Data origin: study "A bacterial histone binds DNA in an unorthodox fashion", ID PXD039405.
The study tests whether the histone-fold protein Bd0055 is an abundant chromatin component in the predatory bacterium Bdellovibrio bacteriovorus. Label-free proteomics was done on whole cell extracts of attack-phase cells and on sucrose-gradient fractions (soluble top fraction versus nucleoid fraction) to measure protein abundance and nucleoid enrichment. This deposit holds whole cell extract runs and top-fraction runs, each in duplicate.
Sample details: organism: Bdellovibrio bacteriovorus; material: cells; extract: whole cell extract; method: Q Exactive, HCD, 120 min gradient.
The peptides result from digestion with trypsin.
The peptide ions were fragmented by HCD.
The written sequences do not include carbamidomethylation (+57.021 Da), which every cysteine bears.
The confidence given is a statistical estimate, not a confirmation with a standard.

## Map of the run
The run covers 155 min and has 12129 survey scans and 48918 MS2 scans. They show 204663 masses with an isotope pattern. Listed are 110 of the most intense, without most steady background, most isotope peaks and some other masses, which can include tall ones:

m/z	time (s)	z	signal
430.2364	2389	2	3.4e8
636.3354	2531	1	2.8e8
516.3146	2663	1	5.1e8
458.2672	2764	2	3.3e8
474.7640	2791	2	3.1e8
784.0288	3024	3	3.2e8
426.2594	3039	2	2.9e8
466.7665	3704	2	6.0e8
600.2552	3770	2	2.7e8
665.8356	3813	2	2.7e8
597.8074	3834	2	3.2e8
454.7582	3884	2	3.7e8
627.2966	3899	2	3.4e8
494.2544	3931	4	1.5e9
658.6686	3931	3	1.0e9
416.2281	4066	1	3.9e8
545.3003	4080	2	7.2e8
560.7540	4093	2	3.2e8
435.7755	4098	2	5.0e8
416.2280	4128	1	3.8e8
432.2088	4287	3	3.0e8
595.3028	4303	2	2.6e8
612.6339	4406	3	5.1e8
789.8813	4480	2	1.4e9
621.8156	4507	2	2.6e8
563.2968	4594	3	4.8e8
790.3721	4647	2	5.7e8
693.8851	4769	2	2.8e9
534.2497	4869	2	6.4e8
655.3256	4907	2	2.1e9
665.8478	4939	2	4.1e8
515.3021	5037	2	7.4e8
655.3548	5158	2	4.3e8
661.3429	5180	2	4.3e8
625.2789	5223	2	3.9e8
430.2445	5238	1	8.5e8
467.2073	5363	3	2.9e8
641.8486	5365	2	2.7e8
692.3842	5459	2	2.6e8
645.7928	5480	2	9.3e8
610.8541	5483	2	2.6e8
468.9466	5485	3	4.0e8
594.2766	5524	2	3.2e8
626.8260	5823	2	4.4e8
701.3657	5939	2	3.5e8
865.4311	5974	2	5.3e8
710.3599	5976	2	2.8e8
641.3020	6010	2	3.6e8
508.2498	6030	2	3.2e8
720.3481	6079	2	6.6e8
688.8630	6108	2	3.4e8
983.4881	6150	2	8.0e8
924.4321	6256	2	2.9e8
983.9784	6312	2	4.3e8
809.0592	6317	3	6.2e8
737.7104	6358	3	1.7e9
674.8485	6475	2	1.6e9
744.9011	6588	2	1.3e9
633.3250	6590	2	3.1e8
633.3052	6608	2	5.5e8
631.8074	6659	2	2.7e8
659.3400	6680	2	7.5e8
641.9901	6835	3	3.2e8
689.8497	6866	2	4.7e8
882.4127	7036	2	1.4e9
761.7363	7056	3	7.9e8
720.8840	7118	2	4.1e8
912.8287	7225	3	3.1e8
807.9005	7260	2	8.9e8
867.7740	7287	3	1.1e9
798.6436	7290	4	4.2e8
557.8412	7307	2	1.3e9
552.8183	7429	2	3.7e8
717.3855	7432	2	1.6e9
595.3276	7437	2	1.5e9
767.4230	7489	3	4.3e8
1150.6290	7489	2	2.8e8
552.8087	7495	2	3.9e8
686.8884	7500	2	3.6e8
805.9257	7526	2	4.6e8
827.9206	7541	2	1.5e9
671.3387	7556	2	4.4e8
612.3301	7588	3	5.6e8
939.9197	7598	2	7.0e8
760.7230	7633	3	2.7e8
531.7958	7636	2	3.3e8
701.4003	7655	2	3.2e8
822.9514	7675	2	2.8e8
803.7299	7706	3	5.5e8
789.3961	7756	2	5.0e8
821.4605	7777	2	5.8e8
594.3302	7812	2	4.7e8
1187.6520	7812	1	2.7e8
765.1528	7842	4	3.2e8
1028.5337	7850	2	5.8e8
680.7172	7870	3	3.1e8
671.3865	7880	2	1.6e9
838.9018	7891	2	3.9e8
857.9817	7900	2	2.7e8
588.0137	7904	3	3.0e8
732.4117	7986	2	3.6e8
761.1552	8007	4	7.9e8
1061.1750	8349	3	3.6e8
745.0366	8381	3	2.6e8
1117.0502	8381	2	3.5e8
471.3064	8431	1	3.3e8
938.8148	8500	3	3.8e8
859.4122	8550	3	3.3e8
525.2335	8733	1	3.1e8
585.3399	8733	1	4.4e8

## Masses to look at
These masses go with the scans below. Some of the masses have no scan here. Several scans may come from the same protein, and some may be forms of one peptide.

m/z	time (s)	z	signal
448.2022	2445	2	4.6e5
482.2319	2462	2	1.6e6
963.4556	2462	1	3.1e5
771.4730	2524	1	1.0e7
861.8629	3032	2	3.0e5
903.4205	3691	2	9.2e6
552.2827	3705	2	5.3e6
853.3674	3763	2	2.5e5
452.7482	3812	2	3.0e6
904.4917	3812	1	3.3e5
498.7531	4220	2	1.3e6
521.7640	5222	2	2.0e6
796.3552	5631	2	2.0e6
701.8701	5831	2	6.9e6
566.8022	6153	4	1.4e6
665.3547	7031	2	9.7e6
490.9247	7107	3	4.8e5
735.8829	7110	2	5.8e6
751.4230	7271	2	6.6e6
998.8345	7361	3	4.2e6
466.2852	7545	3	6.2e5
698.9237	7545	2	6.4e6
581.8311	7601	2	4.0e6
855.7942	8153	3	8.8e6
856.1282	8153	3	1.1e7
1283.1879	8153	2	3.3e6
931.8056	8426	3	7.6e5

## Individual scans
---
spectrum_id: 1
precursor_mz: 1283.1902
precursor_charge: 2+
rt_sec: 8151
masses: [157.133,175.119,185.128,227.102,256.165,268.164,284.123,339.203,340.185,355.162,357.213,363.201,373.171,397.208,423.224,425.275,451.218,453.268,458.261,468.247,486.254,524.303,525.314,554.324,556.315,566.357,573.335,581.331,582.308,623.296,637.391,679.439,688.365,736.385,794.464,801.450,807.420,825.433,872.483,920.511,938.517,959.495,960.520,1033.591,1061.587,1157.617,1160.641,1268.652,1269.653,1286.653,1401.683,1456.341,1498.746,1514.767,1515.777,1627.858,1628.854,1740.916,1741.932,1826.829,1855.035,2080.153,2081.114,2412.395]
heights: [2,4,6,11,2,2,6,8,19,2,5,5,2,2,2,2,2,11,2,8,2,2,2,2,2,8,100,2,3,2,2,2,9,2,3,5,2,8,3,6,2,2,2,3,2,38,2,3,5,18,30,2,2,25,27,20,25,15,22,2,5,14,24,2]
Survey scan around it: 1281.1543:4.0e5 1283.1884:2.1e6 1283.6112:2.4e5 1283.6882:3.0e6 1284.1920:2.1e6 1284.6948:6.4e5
Best hit: ALATEPEILLLDEPTSALDPISTR
Posterior probability: 0.99
Matched peaks: {"157.133": "a2+", "175.119": "y1+", "185.128": "b2+", "227.102": "int EP", "256.165": "b3+", "339.203": "b4-H2O+", "340.185": "int PEI", "357.213": "b4+", "363.201": "y3+", "397.208": "int ALDP", "453.268": "int PEIL", "458.261": "a5+", "468.247": "b5-H2O+", "486.254": "b5+", "556.315": "y5-NH3+", "566.357": "int PEILL", "573.335": "y5+", "679.439": "int PEILLL", "688.365": "y6+", "801.450": "y7+", "807.420": "b8-H2O+", "825.433": "b8+", "872.483": "y8+", "920.511": "b9-H2O+", "938.517": "b9+", "1033.591": "b10-H2O+", "1157.617": "y11+", "1268.652": "y12-H2O+", "1286.653": "y12+", "1401.683": "y13+", "1514.767": "y14+", "1515.777": "y14+ M+1", "1627.858": "y15+", "1628.854": "y15+ M+1", "1740.916": "y16+", "1741.932": "y16+ M+1"}

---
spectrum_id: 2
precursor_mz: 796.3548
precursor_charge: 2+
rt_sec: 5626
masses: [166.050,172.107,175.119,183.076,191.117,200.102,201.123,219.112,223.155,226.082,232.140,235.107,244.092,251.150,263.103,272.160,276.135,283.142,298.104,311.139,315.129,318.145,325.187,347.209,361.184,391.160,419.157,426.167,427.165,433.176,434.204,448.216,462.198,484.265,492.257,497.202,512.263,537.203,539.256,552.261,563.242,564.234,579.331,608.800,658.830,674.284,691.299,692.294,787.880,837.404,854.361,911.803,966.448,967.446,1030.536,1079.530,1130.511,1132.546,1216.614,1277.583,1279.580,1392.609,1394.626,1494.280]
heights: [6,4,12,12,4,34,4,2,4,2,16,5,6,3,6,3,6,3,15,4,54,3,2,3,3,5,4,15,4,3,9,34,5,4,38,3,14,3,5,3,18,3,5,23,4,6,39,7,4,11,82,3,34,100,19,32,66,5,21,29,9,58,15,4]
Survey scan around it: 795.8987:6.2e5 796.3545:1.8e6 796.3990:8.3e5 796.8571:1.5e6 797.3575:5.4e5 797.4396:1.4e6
Best hit: AQDFYLYQDSEGR
Posterior probability: 0.99
Matched peaks: {"172.107": "a2+", "175.119": "y1+", "183.076": "b2-NH3+", "200.102": "b2+", "232.140": "y2+", "235.107": "int DF-CO", "244.092": "int QD", "263.103": "int DF", "283.142": "int FY-CO", "298.104": "b3-NH3+", "311.139": "int FY", "315.129": "b3+", "361.184": "y3+", "391.160": "int QDF", "426.167": "int DFY", "434.204": "a4+", "448.216": "y4+", "462.198": "b4+", "563.242": "y5+", "691.299": "y6+", "854.361": "y7+", "967.446": "y8+", "1130.511": "y9+", "1277.583": "y10+", "1392.609": "y11+"}

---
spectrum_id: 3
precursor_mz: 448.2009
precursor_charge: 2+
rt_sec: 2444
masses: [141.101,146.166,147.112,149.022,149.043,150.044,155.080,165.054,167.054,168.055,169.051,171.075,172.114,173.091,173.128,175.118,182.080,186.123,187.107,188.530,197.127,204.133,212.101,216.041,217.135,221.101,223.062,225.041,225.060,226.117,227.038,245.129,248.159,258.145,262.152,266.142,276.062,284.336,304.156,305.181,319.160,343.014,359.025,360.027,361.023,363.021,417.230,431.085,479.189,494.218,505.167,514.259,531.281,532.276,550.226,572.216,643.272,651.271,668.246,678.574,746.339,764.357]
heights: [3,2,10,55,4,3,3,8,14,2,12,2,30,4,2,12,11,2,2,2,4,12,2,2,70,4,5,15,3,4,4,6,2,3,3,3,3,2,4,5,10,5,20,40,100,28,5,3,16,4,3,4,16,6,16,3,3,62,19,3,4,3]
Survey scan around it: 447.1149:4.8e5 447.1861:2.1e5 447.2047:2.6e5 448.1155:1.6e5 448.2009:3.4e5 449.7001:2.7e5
Best hit: MITACDGK
Posterior probability: 0.90
Matched peaks: {"147.112": "y1+", "186.123": "y2-H2O+", "187.107": "y2-NH3+", "204.133": "y2+", "217.135": "a2+", "245.129": "b2+", "319.160": "y3+", "479.189": "y4+", "550.226": "y5+", "651.271": "y6+", "746.339": "y7-H2O+", "764.357": "y7+"}

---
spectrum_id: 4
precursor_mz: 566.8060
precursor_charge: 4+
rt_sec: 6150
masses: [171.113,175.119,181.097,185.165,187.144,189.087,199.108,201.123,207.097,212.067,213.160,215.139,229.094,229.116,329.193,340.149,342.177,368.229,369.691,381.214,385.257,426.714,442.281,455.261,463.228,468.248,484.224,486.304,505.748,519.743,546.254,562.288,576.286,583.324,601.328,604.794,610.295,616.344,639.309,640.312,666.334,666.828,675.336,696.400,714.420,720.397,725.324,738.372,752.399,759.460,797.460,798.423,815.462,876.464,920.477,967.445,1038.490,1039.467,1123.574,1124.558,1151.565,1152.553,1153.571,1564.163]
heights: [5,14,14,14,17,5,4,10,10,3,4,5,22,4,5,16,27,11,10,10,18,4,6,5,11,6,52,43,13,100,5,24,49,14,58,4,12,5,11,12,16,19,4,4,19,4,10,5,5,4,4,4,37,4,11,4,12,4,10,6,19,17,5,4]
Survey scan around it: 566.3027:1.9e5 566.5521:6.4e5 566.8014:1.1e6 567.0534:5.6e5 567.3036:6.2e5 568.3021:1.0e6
Best hit: VRDVMHGGDALPTVTLDTPIR via the M+1 peak
Posterior probability: 0.90
Matched peaks: {"171.113": "int PT-CO", "175.119": "y1+", "181.097": "int PT-H2O", "187.144": "int TL-CO", "199.108": "int PT", "201.123": "int TV", "215.139": "int TL", "368.229": "y3-NH3+", "369.691": "b6++", "385.257": "y3+", "426.714": "b8++", "484.224": "b9++", "486.304": "y4+", "519.743": "b10++", "562.288": "p-NH3++++", "576.286": "b11++", "583.324": "y5-H2O+", "601.328": "y5+", "666.334": "b13-H2O++", "666.828": "b13-NH3++", "675.336": "b13++", "696.400": "y6-H2O+", "714.420": "y6+", "738.372": "b6+", "797.460": "y7-H2O+", "815.462": "y7+", "967.445": "b9+", "1038.490": "b10+", "1123.574": "a11+", "1151.565": "b11+"}

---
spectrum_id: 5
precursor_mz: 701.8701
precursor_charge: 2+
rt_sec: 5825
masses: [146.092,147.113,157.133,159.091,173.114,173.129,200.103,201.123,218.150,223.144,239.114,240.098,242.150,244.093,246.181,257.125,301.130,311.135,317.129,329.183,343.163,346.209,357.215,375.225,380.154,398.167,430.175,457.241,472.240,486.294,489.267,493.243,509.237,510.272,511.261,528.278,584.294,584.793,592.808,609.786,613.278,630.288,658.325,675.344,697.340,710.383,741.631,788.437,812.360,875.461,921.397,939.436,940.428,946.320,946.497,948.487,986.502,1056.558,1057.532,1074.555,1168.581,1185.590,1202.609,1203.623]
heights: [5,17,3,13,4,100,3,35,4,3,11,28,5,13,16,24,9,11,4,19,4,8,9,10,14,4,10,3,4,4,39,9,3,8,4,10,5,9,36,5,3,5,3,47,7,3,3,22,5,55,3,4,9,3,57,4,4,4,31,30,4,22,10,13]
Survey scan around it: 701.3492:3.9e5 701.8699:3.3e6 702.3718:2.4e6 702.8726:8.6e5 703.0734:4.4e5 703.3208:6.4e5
Best hit: SLQQASLWNEVK
Posterior probability: 0.99
Matched peaks: {"147.113": "y1+", "159.091": "Imm-W", "173.129": "a2+", "200.103": "int QA", "201.123": "b2+", "242.150": "int LQ", "244.093": "int NE", "246.181": "y2+", "257.125": "int QQ", "301.130": "int WN", "329.183": "b3+", "343.163": "int NEV", "357.215": "y3-H2O+", "375.225": "y3+", "430.175": "int WNE", "457.241": "b4+", "472.240": "y4-NH3+", "489.267": "y4+", "510.272": "b5-H2O+", "528.278": "b5+", "592.808": "y10-H2O++", "658.325": "y5-NH3+", "675.344": "y5+", "710.383": "b7-H2O+", "788.437": "y6+", "875.461": "y7+", "946.497": "y8+", "1056.558": "y9-H2O+", "1057.532": "y9-NH3+", "1074.555": "y9+", "1185.590": "y10-NH3+", "1202.609": "y10+", "1203.623": "y10+ M+1"}

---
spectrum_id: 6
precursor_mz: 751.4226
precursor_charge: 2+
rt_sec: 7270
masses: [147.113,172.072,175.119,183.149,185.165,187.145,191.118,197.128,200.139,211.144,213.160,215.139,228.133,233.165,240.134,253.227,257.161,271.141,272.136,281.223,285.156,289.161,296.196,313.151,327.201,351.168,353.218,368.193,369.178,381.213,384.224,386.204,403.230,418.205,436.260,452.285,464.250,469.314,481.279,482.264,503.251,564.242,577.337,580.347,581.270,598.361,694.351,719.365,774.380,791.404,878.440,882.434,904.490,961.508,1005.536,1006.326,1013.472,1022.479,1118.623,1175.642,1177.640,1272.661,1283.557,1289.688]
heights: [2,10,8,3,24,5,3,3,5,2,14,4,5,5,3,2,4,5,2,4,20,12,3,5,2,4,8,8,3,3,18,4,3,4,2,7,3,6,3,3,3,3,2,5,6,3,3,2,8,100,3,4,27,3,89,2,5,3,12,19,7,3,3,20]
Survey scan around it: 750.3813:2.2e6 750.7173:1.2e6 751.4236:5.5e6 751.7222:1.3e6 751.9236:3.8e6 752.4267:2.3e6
Best hit: VLNGITLPIYENR
Posterior probability: 0.99
Matched peaks: {"172.072": "int NG", "175.119": "y1+", "183.149": "int LP-CO", "185.165": "a2+", "187.145": "int IT-CO", "197.128": "int IT-H2O", "200.139": "int LN-CO", "211.144": "int LP", "213.160": "b2+", "215.139": "int IT", "228.133": "int LN", "272.136": "y2-NH3+", "285.156": "int LNG", "289.161": "y2+", "327.201": "b3+", "384.224": "b4+", "386.204": "int NGIT", "418.205": "y3+", "503.251": "int PIYE", "564.242": "y4-NH3+", "580.347": "b6-H2O+", "581.270": "y4+", "598.361": "b6+", "694.351": "y5+", "774.380": "y6-NH3+", "791.404": "y6+", "904.490": "y7+", "1005.536": "y8+", "1118.623": "y9+", "1175.642": "y10+", "1272.661": "y11-NH3+", "1289.688": "y11+"}

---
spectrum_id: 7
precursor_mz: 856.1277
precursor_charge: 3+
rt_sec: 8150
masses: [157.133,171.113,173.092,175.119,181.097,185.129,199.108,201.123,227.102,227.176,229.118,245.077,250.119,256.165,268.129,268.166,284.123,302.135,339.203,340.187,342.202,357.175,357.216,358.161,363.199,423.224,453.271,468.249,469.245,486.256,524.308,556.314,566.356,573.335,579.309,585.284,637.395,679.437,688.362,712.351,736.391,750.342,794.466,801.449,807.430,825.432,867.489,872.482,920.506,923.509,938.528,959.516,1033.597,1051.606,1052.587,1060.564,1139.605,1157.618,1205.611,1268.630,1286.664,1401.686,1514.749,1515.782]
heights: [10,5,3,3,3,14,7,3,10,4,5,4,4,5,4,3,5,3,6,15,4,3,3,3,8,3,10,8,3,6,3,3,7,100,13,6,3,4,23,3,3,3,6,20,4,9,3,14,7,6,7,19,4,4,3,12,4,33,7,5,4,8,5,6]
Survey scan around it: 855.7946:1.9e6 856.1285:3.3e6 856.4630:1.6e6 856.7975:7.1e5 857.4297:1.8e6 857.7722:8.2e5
Best hit: ALATEPEILLLDEPTSALDPISTR via the M+1 peak
Posterior probability: 0.99
Matched peaks: {"157.133": "a2+", "171.113": "int PT-CO", "173.092": "int AT", "175.119": "y1+", "181.097": "int PT-H2O", "185.129": "b2+", "199.108": "int PT", "201.123": "int IS", "227.102": "int EP", "227.176": "int IL", "229.118": "int LD", "245.077": "int DE", "256.165": "b3+", "284.123": "int ATE-H2O", "302.135": "int ATE", "339.203": "b4-H2O+", "340.187": "int PEI", "342.202": "int LLD", "357.175": "int PTSA", "357.216": "b4+", "358.161": "int LDE", "363.199": "y3+", "453.271": "int PEIL", "468.249": "b5-H2O+", "486.256": "b5+", "556.314": "y5-NH3+", "566.356": "int PEILL", "573.335": "y5+", "579.309": "y11++", "585.284": "int PTSALD", "679.437": "int PEILLL", "688.362": "y6+", "712.351": "b7+", "801.449": "y7+", "807.430": "b8-H2O+", "825.432": "b8+", "872.482": "y8+", "920.506": "b9-H2O+", "938.528": "b9+", "959.516": "y9+", "1033.597": "b10-H2O+", "1051.606": "b10+", "1060.564": "y10+", "1139.605": "y11-H2O+", "1157.618": "y11+", "1286.664": "y12+", "1401.686": "y13+"}

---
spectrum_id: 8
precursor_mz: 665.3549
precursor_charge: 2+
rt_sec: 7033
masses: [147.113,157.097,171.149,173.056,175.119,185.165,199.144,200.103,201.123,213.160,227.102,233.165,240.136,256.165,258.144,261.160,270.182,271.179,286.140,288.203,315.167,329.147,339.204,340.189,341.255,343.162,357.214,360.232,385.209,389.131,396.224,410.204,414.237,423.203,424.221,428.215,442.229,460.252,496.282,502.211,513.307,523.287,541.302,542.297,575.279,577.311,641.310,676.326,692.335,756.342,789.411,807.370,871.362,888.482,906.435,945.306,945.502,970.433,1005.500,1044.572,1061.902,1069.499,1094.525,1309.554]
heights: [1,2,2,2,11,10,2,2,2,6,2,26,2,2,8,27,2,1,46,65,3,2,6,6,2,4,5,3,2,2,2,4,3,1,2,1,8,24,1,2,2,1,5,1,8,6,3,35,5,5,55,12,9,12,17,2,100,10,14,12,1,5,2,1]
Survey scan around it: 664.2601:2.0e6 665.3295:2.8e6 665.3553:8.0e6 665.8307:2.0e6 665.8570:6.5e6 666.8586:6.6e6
Best hit: GDLVGVITDGDIR
Posterior probability: 0.99
Matched peaks: {"157.097": "int VG", "173.056": "b2+", "175.119": "y1+", "185.165": "int LV-CO", "213.160": "int LV", "256.165": "int VGV", "258.144": "a3+", "270.182": "int LVG", "271.179": "y2-NH3+", "286.140": "b3+", "288.203": "y2+", "357.214": "a4+", "385.209": "b4+", "389.131": "int TDGD", "414.237": "a5+", "424.221": "b5-H2O+", "442.229": "b5+", "460.252": "y4+", "513.307": "a6+", "523.287": "b6-H2O+", "541.302": "b6+", "575.279": "y5+", "676.326": "y6+", "789.411": "y7+", "888.482": "y8+", "945.502": "y9+", "1044.572": "y10+"}
Looks chimeric with: FLVVDDFATM(+15.99)R [z=2] - b2+ 261.160, b3+ 360.232, y3+ 423.203, y5+ 641.310, y7+ 871.362, y8+ 970.433, y9+ 1069.499

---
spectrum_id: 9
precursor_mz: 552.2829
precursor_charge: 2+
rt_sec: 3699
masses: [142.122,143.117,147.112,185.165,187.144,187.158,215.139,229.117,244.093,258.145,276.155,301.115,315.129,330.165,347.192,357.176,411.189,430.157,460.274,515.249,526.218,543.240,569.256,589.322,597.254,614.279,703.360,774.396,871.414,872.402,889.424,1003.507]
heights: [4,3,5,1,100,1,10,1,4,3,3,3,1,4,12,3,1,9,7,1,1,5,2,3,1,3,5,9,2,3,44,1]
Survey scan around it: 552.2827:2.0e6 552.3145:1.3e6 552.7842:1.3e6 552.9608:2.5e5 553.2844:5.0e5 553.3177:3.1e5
Best hit: TIDANELAEK
Posterior probability: 0.99
Matched peaks: {"147.112": "y1+", "187.144": "a2+", "215.139": "b2+", "229.117": "int ID", "244.093": "int NE", "258.145": "y2-H2O+", "276.155": "y2+", "301.115": "int DAN", "315.129": "int ANE", "330.165": "b3+", "347.192": "y3+", "357.176": "int NEL", "430.157": "int DANE", "460.274": "y4+", "515.249": "b5+", "589.322": "y5+", "703.360": "y6+", "774.396": "y7+", "871.414": "y8-H2O+", "872.402": "y8-NH3+", "889.424": "y8+"}

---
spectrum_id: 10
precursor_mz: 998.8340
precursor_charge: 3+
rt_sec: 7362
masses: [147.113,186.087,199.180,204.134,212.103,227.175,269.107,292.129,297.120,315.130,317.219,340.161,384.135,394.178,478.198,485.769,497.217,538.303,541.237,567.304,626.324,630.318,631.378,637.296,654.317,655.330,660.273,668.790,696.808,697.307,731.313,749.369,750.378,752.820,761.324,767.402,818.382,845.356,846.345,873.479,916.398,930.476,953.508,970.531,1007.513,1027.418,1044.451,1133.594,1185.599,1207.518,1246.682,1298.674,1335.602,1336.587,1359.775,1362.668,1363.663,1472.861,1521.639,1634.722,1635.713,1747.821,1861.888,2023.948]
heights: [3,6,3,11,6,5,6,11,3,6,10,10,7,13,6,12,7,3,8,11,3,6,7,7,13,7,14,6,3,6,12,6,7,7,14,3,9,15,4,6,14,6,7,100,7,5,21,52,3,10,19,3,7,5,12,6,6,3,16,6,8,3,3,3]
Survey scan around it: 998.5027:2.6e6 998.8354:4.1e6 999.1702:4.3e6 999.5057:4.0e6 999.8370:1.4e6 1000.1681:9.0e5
Best hit: MHDLYANAQYQGEILLYPNQSNILGK via the M+1 peak
Posterior probability: 0.99
Matched peaks: {"147.113": "y1+", "186.087": "int AN", "199.180": "int IL-CO", "204.134": "y2+", "212.103": "int PN", "227.175": "int IL", "269.107": "b2+", "292.129": "int QY", "297.120": "int QGE-H2O", "315.130": "int QGE", "317.219": "y3+", "340.161": "int PNQ", "384.135": "b3+", "485.769": "y9++", "497.217": "b4+", "541.237": "int PNQSN", "567.304": "y10++", "631.378": "y6+", "654.317": "int PNQSNI", "660.273": "b5+", "696.808": "b12++", "697.307": "b12++ M+1", "731.313": "b6+", "752.820": "b13-NH3++", "761.324": "b13++", "845.356": "b7+", "873.479": "y8+", "916.398": "b8+", "953.508": "y9-NH3+", "970.531": "y9+", "1027.418": "b9-NH3+", "1044.451": "b9+", "1133.594": "y10+", "1207.518": "b10+", "1246.682": "y11+", "1359.775": "y12+", "1472.861": "y13+", "1521.639": "b13+", "1634.722": "b14+", "1635.713": "b14+ M+1", "1747.821": "b15+", "2023.948": "b17+"}

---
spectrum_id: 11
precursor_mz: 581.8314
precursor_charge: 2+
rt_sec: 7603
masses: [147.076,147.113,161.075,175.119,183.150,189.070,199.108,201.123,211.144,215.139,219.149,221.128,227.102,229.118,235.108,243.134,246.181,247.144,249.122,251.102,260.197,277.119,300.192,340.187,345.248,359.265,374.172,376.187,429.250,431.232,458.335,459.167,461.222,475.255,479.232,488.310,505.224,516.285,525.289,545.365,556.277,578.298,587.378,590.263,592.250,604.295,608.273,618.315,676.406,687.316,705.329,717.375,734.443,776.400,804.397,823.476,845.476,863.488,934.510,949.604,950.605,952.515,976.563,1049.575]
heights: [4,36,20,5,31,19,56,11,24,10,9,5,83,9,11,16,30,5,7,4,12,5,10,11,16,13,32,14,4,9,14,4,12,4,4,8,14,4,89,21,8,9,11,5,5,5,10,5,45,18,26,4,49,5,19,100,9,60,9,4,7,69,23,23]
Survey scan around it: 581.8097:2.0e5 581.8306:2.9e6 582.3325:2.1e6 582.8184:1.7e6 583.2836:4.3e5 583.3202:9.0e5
Best hit: LPEFMSLVVK
Posterior probability: 0.99
Matched peaks: {"147.113": "y1+", "183.150": "a2+", "199.108": "int PE-CO", "201.123": "int SL", "211.144": "b2+", "227.102": "int PE", "246.181": "y2+", "249.122": "int EF-CO", "277.119": "int EF", "300.192": "int SLV", "340.187": "b3+", "345.248": "y3+", "374.172": "int PEF", "431.232": "int MSLV", "458.335": "y4+", "479.232": "int FMSL", "516.285": "y9-H2O++", "525.289": "y9++", "545.365": "y5+", "676.406": "y6+", "687.316": "b6-H2O+", "705.329": "b6+", "823.476": "y7+", "934.510": "y8-H2O+", "952.515": "y8+", "1049.575": "y9+"}
Looks chimeric with: GMIEFVEVLK [z=2] - b2+ 189.070, y2+ 260.197, y3+ 359.265, y4+ 488.310, y5+ 587.378, y6+ 734.443, y7+ 863.488

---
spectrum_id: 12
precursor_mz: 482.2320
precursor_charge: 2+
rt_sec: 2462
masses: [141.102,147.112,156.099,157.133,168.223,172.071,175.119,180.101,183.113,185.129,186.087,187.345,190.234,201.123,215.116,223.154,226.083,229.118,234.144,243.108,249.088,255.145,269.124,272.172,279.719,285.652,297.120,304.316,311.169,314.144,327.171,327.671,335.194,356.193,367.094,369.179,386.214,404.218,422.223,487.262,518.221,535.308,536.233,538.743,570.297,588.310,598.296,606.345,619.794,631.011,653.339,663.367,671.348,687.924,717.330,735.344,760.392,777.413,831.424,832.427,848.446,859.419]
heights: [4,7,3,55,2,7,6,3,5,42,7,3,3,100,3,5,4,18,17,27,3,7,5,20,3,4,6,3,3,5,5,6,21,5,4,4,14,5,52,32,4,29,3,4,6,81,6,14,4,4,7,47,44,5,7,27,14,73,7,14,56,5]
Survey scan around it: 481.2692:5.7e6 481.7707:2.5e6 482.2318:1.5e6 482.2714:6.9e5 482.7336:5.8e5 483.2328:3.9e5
Best hit: DLM(+15.99)TTNPR
Posterior probability: 0.99
Matched peaks: {"175.119": "y1+", "201.123": "a2+", "229.118": "b2+", "255.145": "y2-NH3+", "272.172": "y2+", "285.652": "y5-H2O++", "386.214": "y3+", "487.262": "y4+", "570.297": "y5-H2O+", "588.310": "y5+", "671.348": "y6-CH4SO+", "717.330": "y6-H2O+", "735.344": "y6+"}
Looks chimeric with: IANGAISTSK [z=2] - y1+ 147.112, b2+ 185.129, y2+ 234.144, y3+ 335.194, b4+ 356.193, y4+ 422.223, y5+ 535.308, y6+ 606.345, y7+ 663.367, y8+ 777.413, y9+ 848.446

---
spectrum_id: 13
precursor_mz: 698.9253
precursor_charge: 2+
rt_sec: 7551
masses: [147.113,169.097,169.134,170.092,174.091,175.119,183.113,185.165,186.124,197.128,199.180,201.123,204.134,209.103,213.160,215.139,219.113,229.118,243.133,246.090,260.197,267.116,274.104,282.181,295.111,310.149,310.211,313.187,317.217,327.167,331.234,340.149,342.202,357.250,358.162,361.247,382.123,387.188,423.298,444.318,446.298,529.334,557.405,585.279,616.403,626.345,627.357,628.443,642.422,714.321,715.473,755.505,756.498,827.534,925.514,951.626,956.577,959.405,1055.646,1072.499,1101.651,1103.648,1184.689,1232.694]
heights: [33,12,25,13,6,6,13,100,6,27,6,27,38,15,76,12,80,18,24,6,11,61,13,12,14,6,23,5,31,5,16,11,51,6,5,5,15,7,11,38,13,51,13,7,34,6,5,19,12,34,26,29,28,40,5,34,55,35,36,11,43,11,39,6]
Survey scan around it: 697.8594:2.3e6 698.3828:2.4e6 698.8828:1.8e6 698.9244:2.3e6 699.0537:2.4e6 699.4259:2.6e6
Best hit: VLEVEAQAILALK
Posterior probability: 0.99
Matched peaks: {"147.113": "y1+", "185.165": "a2+", "213.160": "b2+", "260.197": "y2+", "313.187": "int QAI", "331.234": "y3+", "340.149": "int EVE-H2O", "342.202": "b3+", "358.162": "int EVE", "444.318": "y4+", "557.405": "y5+", "628.443": "y6+", "756.498": "y7+", "827.534": "y8+", "956.577": "y9+", "1055.646": "y10+", "1184.689": "y11+"}

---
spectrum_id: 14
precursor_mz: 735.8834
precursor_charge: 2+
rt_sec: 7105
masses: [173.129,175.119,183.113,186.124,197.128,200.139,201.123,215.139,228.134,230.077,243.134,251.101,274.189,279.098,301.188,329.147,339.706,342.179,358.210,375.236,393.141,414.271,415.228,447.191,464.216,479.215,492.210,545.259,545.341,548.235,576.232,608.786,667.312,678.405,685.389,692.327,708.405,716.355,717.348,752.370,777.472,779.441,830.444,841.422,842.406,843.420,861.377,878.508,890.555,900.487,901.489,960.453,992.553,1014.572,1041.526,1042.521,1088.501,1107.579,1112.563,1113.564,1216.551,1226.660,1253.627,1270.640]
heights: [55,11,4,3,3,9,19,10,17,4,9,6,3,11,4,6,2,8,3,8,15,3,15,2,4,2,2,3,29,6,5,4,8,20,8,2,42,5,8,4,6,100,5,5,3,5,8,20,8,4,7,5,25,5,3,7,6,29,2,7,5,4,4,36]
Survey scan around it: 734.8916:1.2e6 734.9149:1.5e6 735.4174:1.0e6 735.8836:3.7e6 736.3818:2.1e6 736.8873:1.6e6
Best hit: SIYDNVAYGLTVR
Posterior probability: 0.99
Matched peaks: {"173.129": "a2+", "175.119": "y1+", "183.113": "b2-H2O+", "197.128": "int LT-H2O", "201.123": "b2+", "215.139": "int LT", "230.077": "int DN", "251.101": "int YD-CO", "274.189": "y2+", "279.098": "int YD", "329.147": "int DNV", "358.210": "y3-NH3+", "375.236": "y3+", "393.141": "int YDN", "479.215": "b4+", "492.210": "int YDNV", "545.341": "y5+", "576.232": "b5-NH3+", "692.327": "b6+", "708.405": "y6+", "779.441": "y7+", "878.508": "y8+", "992.553": "y9+", "1107.579": "y10+", "1253.627": "y11-NH3+", "1270.640": "y11+"}

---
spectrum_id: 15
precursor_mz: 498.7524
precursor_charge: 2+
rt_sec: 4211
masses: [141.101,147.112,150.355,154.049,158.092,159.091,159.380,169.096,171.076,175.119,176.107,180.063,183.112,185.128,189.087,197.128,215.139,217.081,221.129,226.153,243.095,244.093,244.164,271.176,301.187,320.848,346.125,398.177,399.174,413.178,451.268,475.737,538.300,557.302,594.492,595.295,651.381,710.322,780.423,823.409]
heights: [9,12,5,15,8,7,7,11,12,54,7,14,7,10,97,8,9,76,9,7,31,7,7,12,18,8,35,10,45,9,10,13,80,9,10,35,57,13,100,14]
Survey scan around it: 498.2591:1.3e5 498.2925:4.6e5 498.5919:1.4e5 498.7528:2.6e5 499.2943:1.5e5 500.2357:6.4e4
Best hit: SEEISYLR
Posterior probability: 0.99
Matched peaks: {"158.092": "y1-NH3+", "175.119": "y1+", "189.087": "a2+", "217.081": "b2+", "271.176": "y2-NH3+", "346.125": "b3+", "451.268": "y3+", "538.300": "y4+", "651.381": "y5+", "780.423": "y6+"}

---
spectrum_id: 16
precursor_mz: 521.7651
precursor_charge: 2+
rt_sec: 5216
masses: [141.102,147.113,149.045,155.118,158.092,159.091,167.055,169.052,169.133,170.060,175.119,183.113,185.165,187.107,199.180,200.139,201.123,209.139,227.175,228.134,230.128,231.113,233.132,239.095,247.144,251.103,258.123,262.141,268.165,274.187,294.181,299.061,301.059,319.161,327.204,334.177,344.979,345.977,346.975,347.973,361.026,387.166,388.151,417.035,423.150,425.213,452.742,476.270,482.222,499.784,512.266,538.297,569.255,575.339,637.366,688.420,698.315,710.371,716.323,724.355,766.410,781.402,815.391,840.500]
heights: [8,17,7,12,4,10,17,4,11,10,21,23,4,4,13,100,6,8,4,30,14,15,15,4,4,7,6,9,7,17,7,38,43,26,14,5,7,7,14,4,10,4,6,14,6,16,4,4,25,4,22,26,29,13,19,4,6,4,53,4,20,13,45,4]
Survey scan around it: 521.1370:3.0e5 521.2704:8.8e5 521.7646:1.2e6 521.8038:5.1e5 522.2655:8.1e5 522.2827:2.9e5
Best hit: NLVFSYGDK
Posterior probability: 0.99
Matched peaks: {"147.113": "y1+", "200.139": "a2+", "228.134": "b2+", "262.141": "y2+", "319.161": "y3+", "327.204": "b3+", "334.177": "int VFS", "423.150": "int SYGD", "482.222": "y4+", "569.255": "y5+", "698.315": "y6-H2O+", "716.323": "y6+", "815.391": "y7+"}

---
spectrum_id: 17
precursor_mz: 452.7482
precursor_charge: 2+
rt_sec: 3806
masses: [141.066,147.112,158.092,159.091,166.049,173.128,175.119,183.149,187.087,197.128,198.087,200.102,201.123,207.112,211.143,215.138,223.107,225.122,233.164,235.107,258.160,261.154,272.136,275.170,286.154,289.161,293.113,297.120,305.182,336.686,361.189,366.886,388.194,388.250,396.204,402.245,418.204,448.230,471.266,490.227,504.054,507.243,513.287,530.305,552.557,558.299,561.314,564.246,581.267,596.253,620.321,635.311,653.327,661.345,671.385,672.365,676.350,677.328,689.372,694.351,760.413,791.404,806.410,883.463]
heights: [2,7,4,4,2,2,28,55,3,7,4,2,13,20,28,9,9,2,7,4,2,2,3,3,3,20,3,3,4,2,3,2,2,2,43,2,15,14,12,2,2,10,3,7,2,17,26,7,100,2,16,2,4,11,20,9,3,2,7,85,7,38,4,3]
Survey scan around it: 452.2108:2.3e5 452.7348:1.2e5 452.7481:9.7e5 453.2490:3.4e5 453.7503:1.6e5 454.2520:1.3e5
Against scan 6, this peptide measures about 597.35 Da lighter. Recurring here: scan 6's y1+, y2+, y3+, y4+, y5+ and y6+.
Best hit: LPIYENR
Posterior probability: 0.85
Next best: LPLYENR (0.10)
Matched peaks for the leading candidate: {"158.092": "y1-NH3+", "175.119": "y1+", "183.149": "a2+", "211.143": "b2+", "272.136": "y2-NH3+", "289.161": "y2+", "293.113": "int YE", "396.204": "y6++", "418.204": "y3+", "581.267": "y4+", "677.328": "y5-NH3+", "694.351": "y5+", "791.404": "y6+"}

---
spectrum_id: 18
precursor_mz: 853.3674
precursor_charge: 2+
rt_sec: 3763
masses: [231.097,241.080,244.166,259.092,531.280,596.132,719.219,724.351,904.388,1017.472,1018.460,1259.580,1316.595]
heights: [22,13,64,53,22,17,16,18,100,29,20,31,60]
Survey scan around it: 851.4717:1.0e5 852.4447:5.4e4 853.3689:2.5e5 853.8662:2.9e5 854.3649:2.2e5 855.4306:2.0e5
Best hit: EEMGGGQIDEETGEPK
Posterior probability: 0.90
Matched peaks: {"231.097": "a2+", "241.080": "b2-H2O+", "244.166": "y2+", "259.092": "b2+", "531.280": "y5+", "904.388": "y8+", "1017.472": "y9+", "1259.580": "y12+", "1316.595": "y13+"}

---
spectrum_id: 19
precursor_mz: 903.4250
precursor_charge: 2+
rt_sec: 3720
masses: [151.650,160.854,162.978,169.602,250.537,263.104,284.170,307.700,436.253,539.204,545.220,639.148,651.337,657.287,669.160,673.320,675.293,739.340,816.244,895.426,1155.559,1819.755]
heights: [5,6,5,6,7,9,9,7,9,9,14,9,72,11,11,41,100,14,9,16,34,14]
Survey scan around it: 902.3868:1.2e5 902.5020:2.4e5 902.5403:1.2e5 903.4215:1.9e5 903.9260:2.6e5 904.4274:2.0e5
Best hit: unidentified

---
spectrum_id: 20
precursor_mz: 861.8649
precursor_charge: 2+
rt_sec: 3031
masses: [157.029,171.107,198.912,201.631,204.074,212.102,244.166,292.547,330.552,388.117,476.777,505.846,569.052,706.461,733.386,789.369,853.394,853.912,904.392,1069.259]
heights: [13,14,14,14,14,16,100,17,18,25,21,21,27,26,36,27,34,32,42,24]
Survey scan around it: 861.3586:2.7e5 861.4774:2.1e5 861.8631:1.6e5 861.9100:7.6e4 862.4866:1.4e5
Best hit: EEM(+15.99)GGGQIDEETGEPK via the M+1 peak
Posterior probability: 0.60
Next best: another sequence or form (0.40)
Matched peaks: {"244.166": "y2+", "388.117": "b3-H2O+", "789.369": "y7+", "904.392": "y8+"}

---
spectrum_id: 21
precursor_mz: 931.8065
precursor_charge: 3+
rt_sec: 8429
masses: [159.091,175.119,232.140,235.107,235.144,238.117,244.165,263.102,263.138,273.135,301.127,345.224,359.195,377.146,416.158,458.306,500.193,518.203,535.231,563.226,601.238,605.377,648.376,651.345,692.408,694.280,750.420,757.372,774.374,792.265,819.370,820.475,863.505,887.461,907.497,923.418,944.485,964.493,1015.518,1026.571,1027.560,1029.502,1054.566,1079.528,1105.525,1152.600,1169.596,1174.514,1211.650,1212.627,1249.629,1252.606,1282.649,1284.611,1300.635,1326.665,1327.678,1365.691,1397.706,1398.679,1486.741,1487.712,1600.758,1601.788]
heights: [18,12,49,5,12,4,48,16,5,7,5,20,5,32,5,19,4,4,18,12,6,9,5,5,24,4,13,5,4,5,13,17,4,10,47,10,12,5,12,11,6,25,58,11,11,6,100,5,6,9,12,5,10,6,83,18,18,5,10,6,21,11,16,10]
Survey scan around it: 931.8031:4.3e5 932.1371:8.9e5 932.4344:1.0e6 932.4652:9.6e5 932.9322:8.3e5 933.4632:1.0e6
Best hit: IGPYEVCPIPTGLFGLDGGAMFGTVPK
Posterior probability: 0.90
Matched peaks: {"244.165": "y2+", "648.376": "y6+", "819.370": "b7+", "964.493": "y10+", "1029.502": "b9+", "1079.528": "y11+", "1249.629": "y13+", "1284.611": "b12+", "1397.706": "b13+", "1601.788": "b15+"}

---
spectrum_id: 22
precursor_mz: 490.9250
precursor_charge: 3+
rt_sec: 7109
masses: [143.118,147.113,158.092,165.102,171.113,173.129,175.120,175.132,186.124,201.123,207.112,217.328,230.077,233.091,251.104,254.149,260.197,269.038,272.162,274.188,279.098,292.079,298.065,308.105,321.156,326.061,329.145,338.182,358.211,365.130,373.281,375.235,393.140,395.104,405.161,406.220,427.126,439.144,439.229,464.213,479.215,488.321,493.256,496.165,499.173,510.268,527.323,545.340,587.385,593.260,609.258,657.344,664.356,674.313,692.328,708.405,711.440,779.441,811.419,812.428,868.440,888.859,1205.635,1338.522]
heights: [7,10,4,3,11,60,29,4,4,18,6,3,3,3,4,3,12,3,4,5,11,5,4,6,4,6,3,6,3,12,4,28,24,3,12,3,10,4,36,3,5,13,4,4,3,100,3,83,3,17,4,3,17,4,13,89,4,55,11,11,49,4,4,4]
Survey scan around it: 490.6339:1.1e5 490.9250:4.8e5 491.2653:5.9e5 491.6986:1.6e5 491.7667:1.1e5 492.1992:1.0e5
The same neutral mass as scan 14, at another charge and at about the same time. The peaks in common include that scan's b4+, b6+, y1+, y2+, y3+, y5+, y6+ and y7+.
Best hit: SIYDNVAYGLTVR
Posterior probability: 0.99
Matched peaks: {"143.118": "int VA-CO", "158.092": "y1-NH3+", "171.113": "int VA", "173.129": "a2+", "175.120": "y1+", "201.123": "b2+", "230.077": "int DN", "251.104": "int YD-CO", "254.149": "int GLT-H2O", "272.162": "int GLT", "274.188": "y2+", "279.098": "int YD", "329.145": "int DNV", "358.211": "y3-NH3+", "375.235": "y3+", "393.140": "int YDN", "479.215": "b4+", "488.321": "y4+", "545.340": "y5+", "593.260": "b5+", "674.313": "b6-H2O+", "692.328": "b6+", "708.405": "y6+", "779.441": "y7+"}

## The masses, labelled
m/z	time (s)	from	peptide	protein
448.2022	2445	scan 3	MITACDGK	kpsF
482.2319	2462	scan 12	DLM(+15.99)TTNPR	kpsF
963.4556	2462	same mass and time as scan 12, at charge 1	DLM(+15.99)TTNPR	kpsF
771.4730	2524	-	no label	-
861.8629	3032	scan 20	EEM(+15.99)GGGQIDEETGEPK via the M+1 peak (uncertain)	Uncharacterized protein (Q6MIY4), if the peptide is right
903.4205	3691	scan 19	no label	-
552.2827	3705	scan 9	TIDANELAEK	kpsF
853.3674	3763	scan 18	EEMGGGQIDEETGEPK	Uncharacterized protein (Q6MIY4)
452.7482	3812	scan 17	LPIYENR	pstB
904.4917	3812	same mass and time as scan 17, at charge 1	LPIYENR	pstB
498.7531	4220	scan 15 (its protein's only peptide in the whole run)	SEEISYLR	Pts (rests on one peptide)
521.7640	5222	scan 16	NLVFSYGDK	pstB
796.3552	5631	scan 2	AQDFYLYQDSEGR	Uncharacterized protein (Q6MIY4)
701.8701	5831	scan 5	SLQQASLWNEVK	pstB
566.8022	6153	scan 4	VRDVMHGGDALPTVTLDTPIR via the M+1 peak	kpsF
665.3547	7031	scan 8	GDLVGVITDGDIR	kpsF
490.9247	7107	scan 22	SIYDNVAYGLTVR	pstB
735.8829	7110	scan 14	SIYDNVAYGLTVR	pstB
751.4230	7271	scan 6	VLNGITLPIYENR	pstB
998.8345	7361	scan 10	MHDLYANAQYQGEILLYPNQSNILGK via the M+1 peak	pstB
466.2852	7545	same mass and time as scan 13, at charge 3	VLEVEAQAILALK	kpsF
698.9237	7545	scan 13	VLEVEAQAILALK	kpsF
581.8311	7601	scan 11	LPEFMSLVVK	Uncharacterized protein (Q6MIY4)
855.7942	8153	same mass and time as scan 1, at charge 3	ALATEPEILLLDEPTSALDPISTR	pstB
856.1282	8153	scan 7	ALATEPEILLLDEPTSALDPISTR via the M+1 peak	pstB
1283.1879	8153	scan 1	ALATEPEILLLDEPTSALDPISTR	pstB
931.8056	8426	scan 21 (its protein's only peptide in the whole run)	IGPYEVCPIPTGLFGLDGGAMFGTVPK	MBL fold metallo-hydrolase (A0A1Z3N653) (rests on one peptide)

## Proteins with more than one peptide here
- Scans 1, 5, 6, 7, 10, 14, 16, 17 and 22: 7 peptides of Phosphate import ATP-binding protein PstB (pstB, Q6MMH0). These scans cover residues 11-19, 21-33, 55-80, 104-116, 131-142 and 165-188 of its 255 residues.
- Scans 2, 11 and 18: 3 peptides of Uncharacterized protein (Bd3010, Q6MIY4). These scans cover residues 71-83, 258-267 and 320-335 of its 486 residues. Scan 20 may belong here too.
- Scans 3, 4, 8, 9, 12 and 13: 6 peptides of Polysialic acid capsule expression protein (kpsF, Q6MPN9). These scans cover residues 11-23, 36-43, 198-218, 240-252 and 268-285 of its 326 residues.